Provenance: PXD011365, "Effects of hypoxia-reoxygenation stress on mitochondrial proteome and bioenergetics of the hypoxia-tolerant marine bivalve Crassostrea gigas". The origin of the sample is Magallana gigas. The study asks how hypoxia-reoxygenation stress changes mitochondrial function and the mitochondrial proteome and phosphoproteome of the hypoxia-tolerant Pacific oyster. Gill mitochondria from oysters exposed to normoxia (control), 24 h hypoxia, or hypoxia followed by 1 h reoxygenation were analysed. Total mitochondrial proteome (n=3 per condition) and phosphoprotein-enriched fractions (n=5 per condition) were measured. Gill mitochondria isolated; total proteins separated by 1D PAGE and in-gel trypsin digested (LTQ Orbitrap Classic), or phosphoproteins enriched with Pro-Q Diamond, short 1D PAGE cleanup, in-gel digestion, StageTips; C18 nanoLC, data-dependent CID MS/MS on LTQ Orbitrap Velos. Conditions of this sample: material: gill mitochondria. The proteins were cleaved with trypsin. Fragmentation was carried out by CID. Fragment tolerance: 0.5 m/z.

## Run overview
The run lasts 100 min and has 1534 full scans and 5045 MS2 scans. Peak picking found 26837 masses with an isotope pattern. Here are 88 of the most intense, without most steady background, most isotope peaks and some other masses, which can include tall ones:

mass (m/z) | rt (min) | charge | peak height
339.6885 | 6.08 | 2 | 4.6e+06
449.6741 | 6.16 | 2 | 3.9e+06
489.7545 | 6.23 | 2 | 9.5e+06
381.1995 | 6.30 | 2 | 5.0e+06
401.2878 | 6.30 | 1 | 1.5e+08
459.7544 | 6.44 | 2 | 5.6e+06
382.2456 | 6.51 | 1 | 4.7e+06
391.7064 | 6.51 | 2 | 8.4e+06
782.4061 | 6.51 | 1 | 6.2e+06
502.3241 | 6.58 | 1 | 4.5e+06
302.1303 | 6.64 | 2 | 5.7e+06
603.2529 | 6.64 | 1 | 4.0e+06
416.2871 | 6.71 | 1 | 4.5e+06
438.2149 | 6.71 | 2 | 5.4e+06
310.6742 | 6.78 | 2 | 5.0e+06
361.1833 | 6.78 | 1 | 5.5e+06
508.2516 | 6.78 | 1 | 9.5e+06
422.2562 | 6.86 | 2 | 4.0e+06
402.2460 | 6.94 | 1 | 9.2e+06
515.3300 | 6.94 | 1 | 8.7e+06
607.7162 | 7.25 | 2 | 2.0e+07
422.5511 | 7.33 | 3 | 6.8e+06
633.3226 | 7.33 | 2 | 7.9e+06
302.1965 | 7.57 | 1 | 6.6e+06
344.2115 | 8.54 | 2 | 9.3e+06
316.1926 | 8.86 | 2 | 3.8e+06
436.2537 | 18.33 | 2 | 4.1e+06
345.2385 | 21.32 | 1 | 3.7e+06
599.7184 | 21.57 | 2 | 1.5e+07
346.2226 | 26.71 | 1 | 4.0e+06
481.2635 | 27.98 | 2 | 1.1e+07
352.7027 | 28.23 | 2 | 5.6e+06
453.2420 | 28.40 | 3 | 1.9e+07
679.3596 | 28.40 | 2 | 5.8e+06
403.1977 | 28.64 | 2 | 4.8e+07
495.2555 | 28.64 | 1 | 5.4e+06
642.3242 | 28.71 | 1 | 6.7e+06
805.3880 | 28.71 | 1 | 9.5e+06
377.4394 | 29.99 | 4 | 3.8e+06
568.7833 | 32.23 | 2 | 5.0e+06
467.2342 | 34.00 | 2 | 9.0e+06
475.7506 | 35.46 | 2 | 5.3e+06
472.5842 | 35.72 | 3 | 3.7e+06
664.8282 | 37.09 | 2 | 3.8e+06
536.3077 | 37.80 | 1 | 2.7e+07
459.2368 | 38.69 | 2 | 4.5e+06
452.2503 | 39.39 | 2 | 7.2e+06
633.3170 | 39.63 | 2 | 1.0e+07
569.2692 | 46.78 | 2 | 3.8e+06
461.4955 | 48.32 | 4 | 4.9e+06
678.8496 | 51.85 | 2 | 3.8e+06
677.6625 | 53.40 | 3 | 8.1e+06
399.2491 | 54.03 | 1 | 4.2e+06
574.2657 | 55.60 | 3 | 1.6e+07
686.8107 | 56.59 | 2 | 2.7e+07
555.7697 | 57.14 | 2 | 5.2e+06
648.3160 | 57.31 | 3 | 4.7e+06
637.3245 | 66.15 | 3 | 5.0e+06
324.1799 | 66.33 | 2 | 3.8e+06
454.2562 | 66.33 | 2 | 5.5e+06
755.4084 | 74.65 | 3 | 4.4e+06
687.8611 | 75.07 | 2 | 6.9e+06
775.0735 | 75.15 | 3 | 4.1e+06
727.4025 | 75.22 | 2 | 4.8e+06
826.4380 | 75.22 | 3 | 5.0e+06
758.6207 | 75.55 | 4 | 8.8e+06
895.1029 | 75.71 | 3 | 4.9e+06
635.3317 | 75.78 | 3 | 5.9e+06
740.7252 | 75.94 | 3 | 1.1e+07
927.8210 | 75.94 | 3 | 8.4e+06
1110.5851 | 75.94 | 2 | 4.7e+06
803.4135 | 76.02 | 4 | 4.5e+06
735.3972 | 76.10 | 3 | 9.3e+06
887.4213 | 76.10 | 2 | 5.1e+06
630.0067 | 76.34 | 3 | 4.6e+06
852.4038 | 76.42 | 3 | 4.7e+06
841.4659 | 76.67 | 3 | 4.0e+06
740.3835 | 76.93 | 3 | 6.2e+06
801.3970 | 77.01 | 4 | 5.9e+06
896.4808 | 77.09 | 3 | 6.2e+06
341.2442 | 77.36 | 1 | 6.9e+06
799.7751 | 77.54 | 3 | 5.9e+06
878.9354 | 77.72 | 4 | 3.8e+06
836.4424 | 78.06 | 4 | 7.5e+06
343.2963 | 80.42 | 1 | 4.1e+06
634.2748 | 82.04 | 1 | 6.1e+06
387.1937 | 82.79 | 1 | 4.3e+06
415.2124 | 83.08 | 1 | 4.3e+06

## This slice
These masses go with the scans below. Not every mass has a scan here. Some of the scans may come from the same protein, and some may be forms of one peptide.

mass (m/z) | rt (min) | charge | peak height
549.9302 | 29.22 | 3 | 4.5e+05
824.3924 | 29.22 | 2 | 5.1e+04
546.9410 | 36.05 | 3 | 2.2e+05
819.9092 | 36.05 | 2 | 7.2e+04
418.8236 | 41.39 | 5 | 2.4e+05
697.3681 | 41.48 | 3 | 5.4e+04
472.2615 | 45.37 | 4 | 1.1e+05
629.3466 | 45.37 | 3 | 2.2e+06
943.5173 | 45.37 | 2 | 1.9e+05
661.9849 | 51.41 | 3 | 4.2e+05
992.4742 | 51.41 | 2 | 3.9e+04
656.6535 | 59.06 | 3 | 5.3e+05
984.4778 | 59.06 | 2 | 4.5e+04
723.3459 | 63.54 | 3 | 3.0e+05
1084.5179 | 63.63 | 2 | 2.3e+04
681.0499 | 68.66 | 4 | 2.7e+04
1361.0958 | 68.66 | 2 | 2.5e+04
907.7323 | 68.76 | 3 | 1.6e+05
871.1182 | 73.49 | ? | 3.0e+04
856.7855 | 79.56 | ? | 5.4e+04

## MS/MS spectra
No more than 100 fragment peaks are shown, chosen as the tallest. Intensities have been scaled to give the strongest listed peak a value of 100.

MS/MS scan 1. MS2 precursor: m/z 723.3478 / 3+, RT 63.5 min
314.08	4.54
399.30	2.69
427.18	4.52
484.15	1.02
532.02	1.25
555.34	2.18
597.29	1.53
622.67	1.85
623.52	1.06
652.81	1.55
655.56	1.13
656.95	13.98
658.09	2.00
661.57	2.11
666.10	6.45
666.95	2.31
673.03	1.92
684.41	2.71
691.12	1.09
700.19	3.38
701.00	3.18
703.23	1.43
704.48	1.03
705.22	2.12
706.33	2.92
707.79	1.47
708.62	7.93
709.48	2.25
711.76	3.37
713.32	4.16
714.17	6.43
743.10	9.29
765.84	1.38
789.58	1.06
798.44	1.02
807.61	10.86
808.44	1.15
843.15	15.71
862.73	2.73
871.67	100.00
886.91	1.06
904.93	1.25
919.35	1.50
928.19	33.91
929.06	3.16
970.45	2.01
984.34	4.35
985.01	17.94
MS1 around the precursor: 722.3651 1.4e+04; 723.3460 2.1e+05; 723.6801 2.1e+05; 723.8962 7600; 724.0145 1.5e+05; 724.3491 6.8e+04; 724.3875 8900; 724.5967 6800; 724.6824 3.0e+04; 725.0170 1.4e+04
Matched peaks: [(661.57, "y10²⁺"), (743.10, "y11²⁺ +Y"), (807.61, "y12²⁺ +E"), (843.15, "y13²⁺ +A"), (871.67, "y14²⁺ +G"), (928.19, "y15²⁺ +L"), (656.95, "y16³⁺ +L"), (314.08, "b3 +AEL"), (427.18, "b4 +L"), (555.34, "b6 +GA"), (684.41, "b7 +E"), (713.32, "b13-H2O²⁺")]
Assignment: AELLGAEYQMHTVSNYWR
Probability: 99%
Source protein: Short-chain collagen C4 (A0A8W8IHH6, Magallana gigas)

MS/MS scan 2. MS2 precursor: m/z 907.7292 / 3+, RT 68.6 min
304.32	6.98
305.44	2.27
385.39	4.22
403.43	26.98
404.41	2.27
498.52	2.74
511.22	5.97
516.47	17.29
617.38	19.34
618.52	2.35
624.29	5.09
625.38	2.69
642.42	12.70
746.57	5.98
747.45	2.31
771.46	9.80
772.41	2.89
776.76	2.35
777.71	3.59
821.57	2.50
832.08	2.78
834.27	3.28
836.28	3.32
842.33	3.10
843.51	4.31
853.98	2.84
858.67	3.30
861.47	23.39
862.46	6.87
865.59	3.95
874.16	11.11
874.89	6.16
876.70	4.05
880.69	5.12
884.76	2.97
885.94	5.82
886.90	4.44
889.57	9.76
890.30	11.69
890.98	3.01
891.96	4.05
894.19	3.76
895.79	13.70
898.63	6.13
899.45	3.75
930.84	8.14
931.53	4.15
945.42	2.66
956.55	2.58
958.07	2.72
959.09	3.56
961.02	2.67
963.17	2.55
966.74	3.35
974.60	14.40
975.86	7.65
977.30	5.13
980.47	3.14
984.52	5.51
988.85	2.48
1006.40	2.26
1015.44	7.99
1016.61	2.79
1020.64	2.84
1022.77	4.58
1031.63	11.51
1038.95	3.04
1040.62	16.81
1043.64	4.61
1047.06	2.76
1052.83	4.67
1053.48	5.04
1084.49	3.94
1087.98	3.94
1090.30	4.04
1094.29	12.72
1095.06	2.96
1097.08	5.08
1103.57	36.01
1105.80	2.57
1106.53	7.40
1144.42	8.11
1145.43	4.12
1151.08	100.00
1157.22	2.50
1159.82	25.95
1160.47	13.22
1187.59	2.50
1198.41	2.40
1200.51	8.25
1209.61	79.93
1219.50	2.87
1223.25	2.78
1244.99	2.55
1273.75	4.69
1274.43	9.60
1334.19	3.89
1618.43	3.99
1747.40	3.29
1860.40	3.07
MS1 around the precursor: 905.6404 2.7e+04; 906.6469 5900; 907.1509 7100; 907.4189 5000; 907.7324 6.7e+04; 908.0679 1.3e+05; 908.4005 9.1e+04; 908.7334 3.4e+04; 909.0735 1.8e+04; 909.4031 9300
Matched peaks: [(304.32, "y2 +ER"), (403.43, "y3 +V"), (516.47, "y4 +L"), (617.38, "y5 +T"), (746.57, "y6 +E"), (861.47, "y7 +D"), (974.60, "y8 +L"), (1103.57, "y9 +E"), (853.98, "y14²⁺"), (975.86, "y16²⁺ +DE"), (1040.62, "y17²⁺ +E"), (1097.08, "y18²⁺ +I"), (642.42, "b6"), (771.46, "b7 +E"), (1015.44, "b9 +DE"), (1144.42, "b10 +E"), (874.16, "b15²⁺"), (930.84, "b16²⁺ +L"), (1159.82, "b20²⁺"), (1209.61, "b21²⁺ +V"), (1274.43, "b22²⁺ +E"), (843.51, "y7-H2O"), (956.55, "y8-H2O"), (1031.63, "y17-H2O²⁺"), (1151.08, "b20-H2O²⁺"), (1200.51, "b21-H2O²⁺"), (404.41, "y3 isotope"), (618.52, "y5 isotope"), (747.45, "y6 isotope"), (772.41, "b7 isotope"), (862.46, "y7 isotope"), (1016.61, "b9 isotope"), (1145.43, "b10 isotope")]
Assignment: ELTNAIEDEEDDDEELDETLVER
Probability: 99%
Source protein: Mitochondrial import receptor subunit TOM22 homolog (A0A8W8M1W9, Magallana gigas)

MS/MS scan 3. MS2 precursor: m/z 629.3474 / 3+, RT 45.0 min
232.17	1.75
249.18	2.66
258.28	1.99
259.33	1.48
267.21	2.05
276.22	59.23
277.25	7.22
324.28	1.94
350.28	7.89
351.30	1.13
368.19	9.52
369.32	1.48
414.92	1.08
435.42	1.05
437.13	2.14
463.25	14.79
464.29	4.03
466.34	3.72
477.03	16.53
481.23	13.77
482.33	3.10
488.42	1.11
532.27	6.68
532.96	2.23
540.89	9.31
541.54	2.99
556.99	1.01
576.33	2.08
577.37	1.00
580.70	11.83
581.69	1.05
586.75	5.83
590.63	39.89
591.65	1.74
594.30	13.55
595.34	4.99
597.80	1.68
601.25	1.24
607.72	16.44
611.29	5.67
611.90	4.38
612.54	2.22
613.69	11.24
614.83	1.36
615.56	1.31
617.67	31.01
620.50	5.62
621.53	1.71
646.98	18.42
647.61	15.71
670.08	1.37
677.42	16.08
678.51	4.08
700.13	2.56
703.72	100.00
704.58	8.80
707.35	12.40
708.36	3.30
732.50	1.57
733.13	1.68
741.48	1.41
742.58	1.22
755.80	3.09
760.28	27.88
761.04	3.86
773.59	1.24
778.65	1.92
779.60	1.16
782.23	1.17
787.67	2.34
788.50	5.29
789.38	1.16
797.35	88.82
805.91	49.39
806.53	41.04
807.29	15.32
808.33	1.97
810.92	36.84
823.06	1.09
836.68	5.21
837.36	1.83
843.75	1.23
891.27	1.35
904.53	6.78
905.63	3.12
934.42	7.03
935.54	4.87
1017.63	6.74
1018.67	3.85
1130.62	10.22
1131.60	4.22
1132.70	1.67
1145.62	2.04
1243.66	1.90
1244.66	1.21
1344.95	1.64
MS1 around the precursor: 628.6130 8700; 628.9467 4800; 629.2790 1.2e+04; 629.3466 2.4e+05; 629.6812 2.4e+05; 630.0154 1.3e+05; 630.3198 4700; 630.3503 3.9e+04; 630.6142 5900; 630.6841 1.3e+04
Matched peaks: [(276.22, "y2 +TR"), (477.03, "y8²⁺"), (590.63, "y10²⁺ +VQ"), (646.98, "y11²⁺ +L"), (703.72, "y12²⁺ +L"), (760.28, "y13²⁺ +I"), (810.92, "y14²⁺ +T"), (267.21, "b2 +(+42.01)-SH"), (368.19, "b3 +T"), (481.23, "b4 +I"), (594.30, "b5 +L"), (707.35, "b6 +L"), (806.53, "b7 +V"), (1145.62, "b10 +QPN"), (700.13, "b12²⁺ +PR"), (805.91, "b14²⁺ +PD"), (249.18, "b2-H2O"), (463.25, "b4-H2O"), (576.33, "b5-H2O"), (788.50, "b7-H2O"), (540.89, "y9²⁺ or y14³⁺"), (797.35, "b14-H2O²⁺ or b14-NH3²⁺"), (369.32, "b3 isotope"), (464.29, "b4-H2O isotope"), (482.33, "b4 isotope"), (577.37, "b5-H2O isotope"), (595.34, "b5 isotope"), (708.36, "b6 isotope"), (789.38, "b7-H2O isotope")]
Assignment: (+42.01)-SHTILLVQPNPRPDTR
Probability: 99%
Source protein: Enhancer of rudimentary homolog (A0A8W8I7Y7, Magallana gigas)

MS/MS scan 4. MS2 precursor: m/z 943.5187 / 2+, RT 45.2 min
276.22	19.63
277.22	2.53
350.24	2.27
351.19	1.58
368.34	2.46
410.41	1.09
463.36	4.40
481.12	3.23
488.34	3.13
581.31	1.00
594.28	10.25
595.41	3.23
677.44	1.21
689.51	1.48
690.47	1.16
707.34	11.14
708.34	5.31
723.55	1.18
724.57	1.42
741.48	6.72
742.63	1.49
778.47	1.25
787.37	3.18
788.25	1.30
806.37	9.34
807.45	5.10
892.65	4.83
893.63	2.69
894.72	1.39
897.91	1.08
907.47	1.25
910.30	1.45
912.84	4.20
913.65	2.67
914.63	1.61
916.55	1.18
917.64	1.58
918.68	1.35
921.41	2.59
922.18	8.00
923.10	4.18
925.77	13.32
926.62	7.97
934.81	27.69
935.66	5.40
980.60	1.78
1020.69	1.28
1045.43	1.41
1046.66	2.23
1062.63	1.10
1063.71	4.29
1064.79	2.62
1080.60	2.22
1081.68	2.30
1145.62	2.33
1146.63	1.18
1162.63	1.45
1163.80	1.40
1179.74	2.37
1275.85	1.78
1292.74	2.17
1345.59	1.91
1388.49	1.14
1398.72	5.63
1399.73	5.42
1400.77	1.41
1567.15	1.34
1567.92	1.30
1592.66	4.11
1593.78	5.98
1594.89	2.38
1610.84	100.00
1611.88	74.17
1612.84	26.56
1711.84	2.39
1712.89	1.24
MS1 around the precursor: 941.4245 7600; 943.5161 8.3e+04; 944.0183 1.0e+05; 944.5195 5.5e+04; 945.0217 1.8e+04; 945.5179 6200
The same neutral mass as scan 3, at another charge and at about the same time. The peaks in common include that scan's b3, b4, b5, b6, b7, b10 and y2.
Matched peaks: [(276.22, "y2 +TR"), (488.34, "y4 +PD"), (741.48, "y6 +PR"), (1080.60, "y9 +QPN"), (1179.74, "y10 +V"), (1292.74, "y11 +L"), (368.34, "b3 +(+42.01)-SHT"), (481.12, "b4 +I"), (594.28, "b5 +L"), (707.34, "b6 +L"), (806.37, "b7 +V"), (1145.62, "b10 +QPN"), (1398.72, "b12 +PR"), (1610.84, "b14 +PD"), (1711.84, "b15 +T"), (350.24, "b3-H2O"), (463.36, "b4-H2O"), (1592.66, "b14-H2O"), (1593.78, "b14-NH3"), (934.81, "precursor-H2O²⁺"), (595.41, "b5 isotope"), (708.34, "b6 isotope"), (742.63, "y6 isotope"), (807.45, "b7 isotope"), (1146.63, "b10 isotope"), (1399.73, "b12 isotope"), (1594.89, "b14-NH3 isotope"), (1611.88, "b14 isotope"), (1712.89, "b15 isotope")]
Assignment: (+42.01)-SHTILLVQPNPRPDTR
Probability: 99%
Source protein: Enhancer of rudimentary homolog (A0A8W8I7Y7, Magallana gigas)

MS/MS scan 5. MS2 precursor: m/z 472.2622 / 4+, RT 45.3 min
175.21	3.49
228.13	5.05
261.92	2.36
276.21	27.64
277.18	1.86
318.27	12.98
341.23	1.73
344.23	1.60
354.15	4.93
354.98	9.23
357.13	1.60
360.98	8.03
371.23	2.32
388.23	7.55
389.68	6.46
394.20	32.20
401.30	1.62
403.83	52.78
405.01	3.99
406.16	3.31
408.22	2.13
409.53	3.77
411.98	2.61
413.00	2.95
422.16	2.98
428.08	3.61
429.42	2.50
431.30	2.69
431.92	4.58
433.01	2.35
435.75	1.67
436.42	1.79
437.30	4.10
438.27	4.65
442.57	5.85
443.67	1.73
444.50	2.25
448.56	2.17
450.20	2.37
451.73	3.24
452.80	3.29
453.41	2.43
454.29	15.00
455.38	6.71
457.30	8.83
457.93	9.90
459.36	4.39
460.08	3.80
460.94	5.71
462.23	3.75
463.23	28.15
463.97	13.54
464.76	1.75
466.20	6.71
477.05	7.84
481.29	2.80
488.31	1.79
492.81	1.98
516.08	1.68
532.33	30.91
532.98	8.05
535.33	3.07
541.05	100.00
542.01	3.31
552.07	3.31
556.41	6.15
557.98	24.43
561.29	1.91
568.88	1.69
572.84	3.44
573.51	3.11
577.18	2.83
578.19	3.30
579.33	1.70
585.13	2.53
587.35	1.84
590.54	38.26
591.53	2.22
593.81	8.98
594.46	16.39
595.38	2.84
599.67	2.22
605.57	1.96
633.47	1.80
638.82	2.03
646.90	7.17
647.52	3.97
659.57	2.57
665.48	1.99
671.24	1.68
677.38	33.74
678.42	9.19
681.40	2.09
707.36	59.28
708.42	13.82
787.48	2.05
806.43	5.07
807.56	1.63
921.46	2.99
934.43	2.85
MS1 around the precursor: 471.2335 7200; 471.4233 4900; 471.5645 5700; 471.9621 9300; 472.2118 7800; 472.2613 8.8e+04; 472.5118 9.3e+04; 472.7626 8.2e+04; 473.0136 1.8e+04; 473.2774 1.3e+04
Same neutral mass as scan 3, at another charge and at about the same time. Recurring here: that scan's b4, b5, b6, y2 and y10²⁺.
Matched peaks: [(175.21, "y1 +R"), (276.21, "y2 +T"), (318.27, "y8³⁺"), (541.05, "y9²⁺ +Q"), (360.98, "y9³⁺"), (590.54, "y10²⁺ +V"), (394.20, "y10³⁺"), (481.29, "b4"), (594.46, "b5 +L"), (707.36, "b6 +L"), (403.83, "b7²⁺ +V"), (463.23, "b4-H2O"), (595.38, "b5 isotope"), (708.42, "b6 isotope")]
Assignment: (+42.01)-SHTILLVQPNPRPDTR
Probability: 99%
Source protein: Enhancer of rudimentary homolog (A0A8W8I7Y7, Magallana gigas)

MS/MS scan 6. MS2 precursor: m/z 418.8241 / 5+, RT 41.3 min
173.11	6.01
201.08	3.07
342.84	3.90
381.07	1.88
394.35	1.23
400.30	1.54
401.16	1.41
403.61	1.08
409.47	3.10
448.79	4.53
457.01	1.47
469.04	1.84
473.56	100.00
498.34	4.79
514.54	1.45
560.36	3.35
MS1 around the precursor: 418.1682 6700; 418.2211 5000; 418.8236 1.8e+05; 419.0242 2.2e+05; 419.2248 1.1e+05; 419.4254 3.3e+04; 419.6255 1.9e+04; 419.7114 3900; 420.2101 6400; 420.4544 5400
Matched peaks: [(342.84, "y10³⁺"), (201.08, "b2 +TV"), (173.11, "a2")]
Assignment: TVVIHADVDDLGKGGHELSK
Probability: 90%
Source protein: Superoxide dismutase [Cu-Zn] (CGI_10017958, K1QDI4, Magallana gigas)

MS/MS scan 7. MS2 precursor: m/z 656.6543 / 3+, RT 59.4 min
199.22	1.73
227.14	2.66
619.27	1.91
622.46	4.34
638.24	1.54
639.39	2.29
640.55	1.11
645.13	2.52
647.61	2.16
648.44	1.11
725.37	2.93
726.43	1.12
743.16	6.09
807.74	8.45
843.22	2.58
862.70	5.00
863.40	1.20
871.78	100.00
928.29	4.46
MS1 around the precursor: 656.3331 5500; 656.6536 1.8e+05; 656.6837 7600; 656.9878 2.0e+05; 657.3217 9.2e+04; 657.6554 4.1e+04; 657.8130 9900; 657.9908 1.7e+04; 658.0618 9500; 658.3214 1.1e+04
Against scan 1, this peptide measures about 200.08 Da lighter. Recurring here: that scan's y11²⁺, y12²⁺, y13²⁺, y14²⁺ and y15²⁺. Moved by the same mass: that scan's b4 to 227.14 (b2 here).
Matched peaks: [(725.37, "y5"), (743.16, "y11²⁺"), (807.74, "y12²⁺ +E"), (843.22, "y13²⁺ +A"), (871.78, "y14²⁺ +G"), (928.29, "y15²⁺ +L"), (227.14, "b2 +LL"), (622.46, "b11²⁺"), (726.43, "y5 isotope")]
Assignment: LLGAEYQMHTVSNYWR
Probability: 99%
Source protein: Short-chain collagen C4 (A0A8W8IHH6, Magallana gigas)

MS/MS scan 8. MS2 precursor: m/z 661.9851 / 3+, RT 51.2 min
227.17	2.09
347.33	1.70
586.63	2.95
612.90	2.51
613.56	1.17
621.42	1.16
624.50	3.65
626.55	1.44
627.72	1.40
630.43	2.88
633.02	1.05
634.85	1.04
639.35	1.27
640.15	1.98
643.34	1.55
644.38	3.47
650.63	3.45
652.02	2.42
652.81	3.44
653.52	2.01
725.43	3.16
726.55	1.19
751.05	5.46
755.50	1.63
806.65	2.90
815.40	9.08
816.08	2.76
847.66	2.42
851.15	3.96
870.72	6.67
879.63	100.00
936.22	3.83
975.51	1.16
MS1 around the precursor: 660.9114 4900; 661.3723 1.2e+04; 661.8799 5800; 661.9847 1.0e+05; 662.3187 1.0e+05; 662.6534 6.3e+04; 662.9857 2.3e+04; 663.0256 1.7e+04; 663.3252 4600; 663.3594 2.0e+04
Relative to scan 7, this peptide measures about 15.99 Da heavier. Shared peaks include that scan's b2 and y5. Moved by the same mass, divided by the ion's charge: that scan's b11²⁺ to 630.43, y11²⁺ to 751.05, y12²⁺ to 815.40, y13²⁺ to 851.15, y14²⁺ to 879.63.
Matched peaks: [(725.43, "y5"), (751.05, "y11²⁺"), (815.40, "y12²⁺ +E"), (851.15, "y13²⁺ +A"), (879.63, "y14²⁺ +G"), (936.22, "y15²⁺ +L"), (624.50, "y15³⁺"), (227.17, "b2 +LL"), (630.43, "b11²⁺"), (726.55, "y5 isotope")]
Assignment: LLGAEYQM(+15.99)HTVSNYWR
Probability: 90%
Source protein: Short-chain collagen C4 (A0A8W8IHH6, Magallana gigas)

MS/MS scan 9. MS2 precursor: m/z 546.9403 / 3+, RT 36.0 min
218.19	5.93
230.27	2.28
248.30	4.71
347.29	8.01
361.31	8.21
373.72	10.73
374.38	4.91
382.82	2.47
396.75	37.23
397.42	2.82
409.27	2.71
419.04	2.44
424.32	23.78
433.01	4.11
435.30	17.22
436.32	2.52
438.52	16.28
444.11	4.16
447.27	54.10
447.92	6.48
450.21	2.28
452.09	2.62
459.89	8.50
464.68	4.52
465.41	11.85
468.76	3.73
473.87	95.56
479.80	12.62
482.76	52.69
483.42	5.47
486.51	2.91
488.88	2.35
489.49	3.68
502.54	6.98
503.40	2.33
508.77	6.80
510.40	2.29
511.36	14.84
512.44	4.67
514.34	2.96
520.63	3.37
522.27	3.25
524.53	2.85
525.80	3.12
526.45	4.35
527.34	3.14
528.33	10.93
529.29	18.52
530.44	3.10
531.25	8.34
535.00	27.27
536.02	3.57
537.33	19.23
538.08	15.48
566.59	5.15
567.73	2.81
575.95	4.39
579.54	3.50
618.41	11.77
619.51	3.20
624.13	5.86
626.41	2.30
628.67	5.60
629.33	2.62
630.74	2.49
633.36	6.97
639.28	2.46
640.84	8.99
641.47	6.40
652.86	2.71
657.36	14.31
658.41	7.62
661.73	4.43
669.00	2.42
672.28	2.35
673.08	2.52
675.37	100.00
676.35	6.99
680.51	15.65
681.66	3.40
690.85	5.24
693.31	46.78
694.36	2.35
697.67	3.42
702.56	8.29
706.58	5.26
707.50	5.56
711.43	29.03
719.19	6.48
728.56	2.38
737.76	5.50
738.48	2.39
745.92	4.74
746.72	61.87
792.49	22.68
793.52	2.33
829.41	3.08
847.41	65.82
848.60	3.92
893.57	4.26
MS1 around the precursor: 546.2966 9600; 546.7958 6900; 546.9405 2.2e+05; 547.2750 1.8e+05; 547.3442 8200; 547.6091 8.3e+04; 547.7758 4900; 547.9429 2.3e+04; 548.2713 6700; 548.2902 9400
Matched peaks: [(218.19, "y2 +AK"), (618.41, "y6"), (675.37, "y7 +G"), (373.72, "y8²⁺ +A"), (847.41, "y9 +T"), (424.32, "y9²⁺"), (473.87, "y10²⁺ +V"), (531.25, "y11²⁺ +N"), (409.27, "b4"), (693.31, "b7 +LGN"), (347.29, "b7²⁺"), (792.49, "b8 +V"), (396.75, "b8²⁺"), (893.57, "b9 +T"), (447.27, "b9²⁺"), (482.76, "b10²⁺ +A"), (511.36, "b11²⁺ +G"), (711.43, "b15²⁺"), (746.72, "b16²⁺ +A"), (657.36, "y7-H2O"), (438.52, "b9-H2O²⁺"), (619.51, "y6 isotope"), (694.36, "b7 isotope"), (793.52, "b8 isotope"), (848.60, "y9 isotope")]
Assignment: HVGDLGNVTAGEDGVAK
Probability: 99%
Source protein: Superoxide dismutase [Cu-Zn] (CGI_10017958, K1QDI4, Magallana gigas)

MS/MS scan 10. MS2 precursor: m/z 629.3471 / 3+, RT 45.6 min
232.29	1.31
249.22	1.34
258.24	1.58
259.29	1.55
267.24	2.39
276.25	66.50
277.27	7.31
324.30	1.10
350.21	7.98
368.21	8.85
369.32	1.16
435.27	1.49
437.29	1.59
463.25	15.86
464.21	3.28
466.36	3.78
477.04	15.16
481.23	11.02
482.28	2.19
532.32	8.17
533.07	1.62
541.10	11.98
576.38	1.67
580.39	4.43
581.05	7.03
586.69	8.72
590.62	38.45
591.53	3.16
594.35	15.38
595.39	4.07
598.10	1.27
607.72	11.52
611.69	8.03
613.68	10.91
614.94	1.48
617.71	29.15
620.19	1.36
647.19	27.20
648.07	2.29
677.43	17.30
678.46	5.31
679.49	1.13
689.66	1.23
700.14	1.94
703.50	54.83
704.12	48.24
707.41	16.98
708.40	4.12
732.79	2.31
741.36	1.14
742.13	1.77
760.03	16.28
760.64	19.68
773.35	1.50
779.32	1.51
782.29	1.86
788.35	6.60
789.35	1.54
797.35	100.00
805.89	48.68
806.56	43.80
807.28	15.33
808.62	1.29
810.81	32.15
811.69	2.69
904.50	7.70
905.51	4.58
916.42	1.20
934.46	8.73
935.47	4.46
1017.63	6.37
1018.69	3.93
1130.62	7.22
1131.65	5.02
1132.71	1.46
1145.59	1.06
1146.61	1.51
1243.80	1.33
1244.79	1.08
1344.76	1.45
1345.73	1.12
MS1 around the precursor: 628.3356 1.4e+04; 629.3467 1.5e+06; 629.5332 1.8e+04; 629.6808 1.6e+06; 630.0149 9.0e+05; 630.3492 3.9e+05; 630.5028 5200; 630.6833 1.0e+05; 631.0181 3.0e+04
The same neutral mass as scan 5, in a different charge state and at about the same time. The peaks in common include scan 5's b4, b5, b6, y2, y9²⁺ and y10²⁺.
Matched peaks: [(276.25, "y2 +TR"), (477.04, "y8²⁺"), (541.10, "y9²⁺ +Q"), (590.62, "y10²⁺ +V"), (647.19, "y11²⁺ +L"), (703.50, "y12²⁺ +L"), (760.03, "y13²⁺ +I"), (810.81, "y14²⁺ +T"), (586.69, "y15³⁺ +H"), (267.24, "b2 +(+42.01)-SH"), (368.21, "b3 +T"), (481.23, "b4 +I"), (594.35, "b5 +L"), (707.41, "b6 +L"), (805.89, "b14²⁺"), (350.21, "b3-H2O"), (463.25, "b4-H2O"), (797.35, "b14-H2O²⁺ or b14-NH3²⁺"), (934.46, "b8 or y8-H2O"), (369.32, "b3 isotope"), (464.21, "b4-H2O isotope"), (482.28, "b4 isotope"), (595.39, "b5 isotope"), (708.40, "b6 isotope")]
Assignment: (+42.01)-SHTILLVQPNPRPDTR
Probability: 99%
Source protein: Enhancer of rudimentary homolog (A0A8W8I7Y7, Magallana gigas)

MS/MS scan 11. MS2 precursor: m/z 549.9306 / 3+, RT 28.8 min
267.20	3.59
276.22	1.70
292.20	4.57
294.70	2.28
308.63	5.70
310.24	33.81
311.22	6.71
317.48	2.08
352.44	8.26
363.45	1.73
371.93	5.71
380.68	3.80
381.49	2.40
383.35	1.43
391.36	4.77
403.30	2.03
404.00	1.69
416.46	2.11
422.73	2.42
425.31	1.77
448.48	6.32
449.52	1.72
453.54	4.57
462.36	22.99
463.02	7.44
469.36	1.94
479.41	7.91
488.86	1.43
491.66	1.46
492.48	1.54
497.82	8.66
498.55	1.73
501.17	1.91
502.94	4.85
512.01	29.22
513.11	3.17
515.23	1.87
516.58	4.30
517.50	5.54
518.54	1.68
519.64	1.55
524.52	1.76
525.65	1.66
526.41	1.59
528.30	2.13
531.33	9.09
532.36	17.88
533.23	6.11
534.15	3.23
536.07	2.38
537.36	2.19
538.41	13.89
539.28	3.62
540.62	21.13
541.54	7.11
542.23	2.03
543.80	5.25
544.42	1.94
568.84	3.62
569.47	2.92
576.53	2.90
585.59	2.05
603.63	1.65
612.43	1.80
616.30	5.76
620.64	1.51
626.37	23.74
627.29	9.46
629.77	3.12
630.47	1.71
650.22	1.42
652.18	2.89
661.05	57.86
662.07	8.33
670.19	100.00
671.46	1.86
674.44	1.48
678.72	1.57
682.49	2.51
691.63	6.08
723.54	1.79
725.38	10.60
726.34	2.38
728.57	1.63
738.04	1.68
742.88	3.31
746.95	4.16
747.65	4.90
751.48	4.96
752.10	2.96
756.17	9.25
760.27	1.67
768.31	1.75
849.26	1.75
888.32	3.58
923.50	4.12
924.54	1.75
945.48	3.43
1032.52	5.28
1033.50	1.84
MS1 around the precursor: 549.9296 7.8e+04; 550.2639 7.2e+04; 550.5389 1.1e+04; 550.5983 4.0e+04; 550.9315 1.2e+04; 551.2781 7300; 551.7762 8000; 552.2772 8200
Matched peaks: [(310.24, "y2 +YK"), (626.37, "y6"), (725.38, "y7 +V"), (888.32, "y8 +Y"), (945.48, "y9 +G"), (1032.52, "y10 +S"), (756.17, "y14²⁺"), (267.20, "b2 +HE"), (479.41, "b4 +LV"), (616.30, "b5 +H"), (923.50, "b8 +SGY"), (462.36, "b8²⁺"), (512.01, "b9²⁺ +V"), (540.62, "b10²⁺ +G"), (568.84, "b11²⁺ +G"), (670.19, "b13²⁺ +SD"), (751.48, "b14²⁺ +Y"), (531.33, "b10-H2O²⁺"), (661.05, "b13-H2O²⁺"), (352.44, "b6²⁺ or a3"), (627.29, "y6 isotope"), (726.34, "y7 isotope"), (924.54, "b8 isotope"), (1033.50, "y10 isotope")]
Assignment: HELVHSGYVGGSDYK
Probability: 99%
Source protein: Short-chain collagen C4 (A0A8W8IHH6, Magallana gigas)

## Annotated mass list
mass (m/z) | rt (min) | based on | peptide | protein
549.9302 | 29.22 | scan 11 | HELVHSGYVGGSDYK | Short-chain collagen C4 (A0A8W8IHH6)
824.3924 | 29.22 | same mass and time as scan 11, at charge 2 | HELVHSGYVGGSDYK | Short-chain collagen C4 (A0A8W8IHH6)
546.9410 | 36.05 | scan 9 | HVGDLGNVTAGEDGVAK | Superoxide dismutase [Cu-Zn] (K1QDI4)
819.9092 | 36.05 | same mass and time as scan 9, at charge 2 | HVGDLGNVTAGEDGVAK | Superoxide dismutase [Cu-Zn] (K1QDI4)
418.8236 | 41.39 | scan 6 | TVVIHADVDDLGKGGHELSK | Superoxide dismutase [Cu-Zn] (K1QDI4)
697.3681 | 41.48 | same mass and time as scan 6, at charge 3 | TVVIHADVDDLGKGGHELSK | Superoxide dismutase [Cu-Zn] (K1QDI4)
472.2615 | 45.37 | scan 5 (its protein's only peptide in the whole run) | (+42.01)-SHTILLVQPNPRPDTR | Enhancer of rudimentary homolog (A0A8W8I7Y7) (rests on one peptide)
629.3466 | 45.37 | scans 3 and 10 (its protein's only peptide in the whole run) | (+42.01)-SHTILLVQPNPRPDTR | Enhancer of rudimentary homolog (A0A8W8I7Y7) (rests on one peptide)
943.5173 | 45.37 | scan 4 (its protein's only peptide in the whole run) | (+42.01)-SHTILLVQPNPRPDTR | Enhancer of rudimentary homolog (A0A8W8I7Y7) (rests on one peptide)
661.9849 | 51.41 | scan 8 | LLGAEYQM(+15.99)HTVSNYWR | Short-chain collagen C4 (A0A8W8IHH6)
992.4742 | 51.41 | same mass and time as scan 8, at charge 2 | LLGAEYQM(+15.99)HTVSNYWR | Short-chain collagen C4 (A0A8W8IHH6)
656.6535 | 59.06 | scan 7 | LLGAEYQMHTVSNYWR | Short-chain collagen C4 (A0A8W8IHH6)
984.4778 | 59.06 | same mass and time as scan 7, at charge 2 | LLGAEYQMHTVSNYWR | Short-chain collagen C4 (A0A8W8IHH6)
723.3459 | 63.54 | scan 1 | AELLGAEYQMHTVSNYWR | Short-chain collagen C4 (A0A8W8IHH6)
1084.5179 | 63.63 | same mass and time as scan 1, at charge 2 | AELLGAEYQMHTVSNYWR | Short-chain collagen C4 (A0A8W8IHH6)
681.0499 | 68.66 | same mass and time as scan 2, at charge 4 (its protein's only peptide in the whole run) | ELTNAIEDEEDDDEELDETLVER | Mitochondrial import receptor subunit TOM22 homolog (A0A8W8M1W9) (rests on one peptide)
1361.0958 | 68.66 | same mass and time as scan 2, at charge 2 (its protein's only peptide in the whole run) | ELTNAIEDEEDDDEELDETLVER | Mitochondrial import receptor subunit TOM22 homolog (A0A8W8M1W9) (rests on one peptide)
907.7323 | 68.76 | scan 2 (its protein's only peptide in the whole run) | ELTNAIEDEEDDDEELDETLVER | Mitochondrial import receptor subunit TOM22 homolog (A0A8W8M1W9) (rests on one peptide)
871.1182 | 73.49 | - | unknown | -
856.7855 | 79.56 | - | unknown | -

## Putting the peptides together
- Scans 1, 7, 8 and 11: 3 peptides of Short-chain collagen C4 (A0A8W8IHH6, Magallana gigas). These scans cover residues 47-61 and 90-107 of its 211 residues.
- Scans 6 and 9: 2 peptides of Superoxide dismutase [Cu-Zn] (CGI_10017958, K1QDI4, Magallana gigas). These scans cover residues 83-99 and 119-138 of its 156 residues.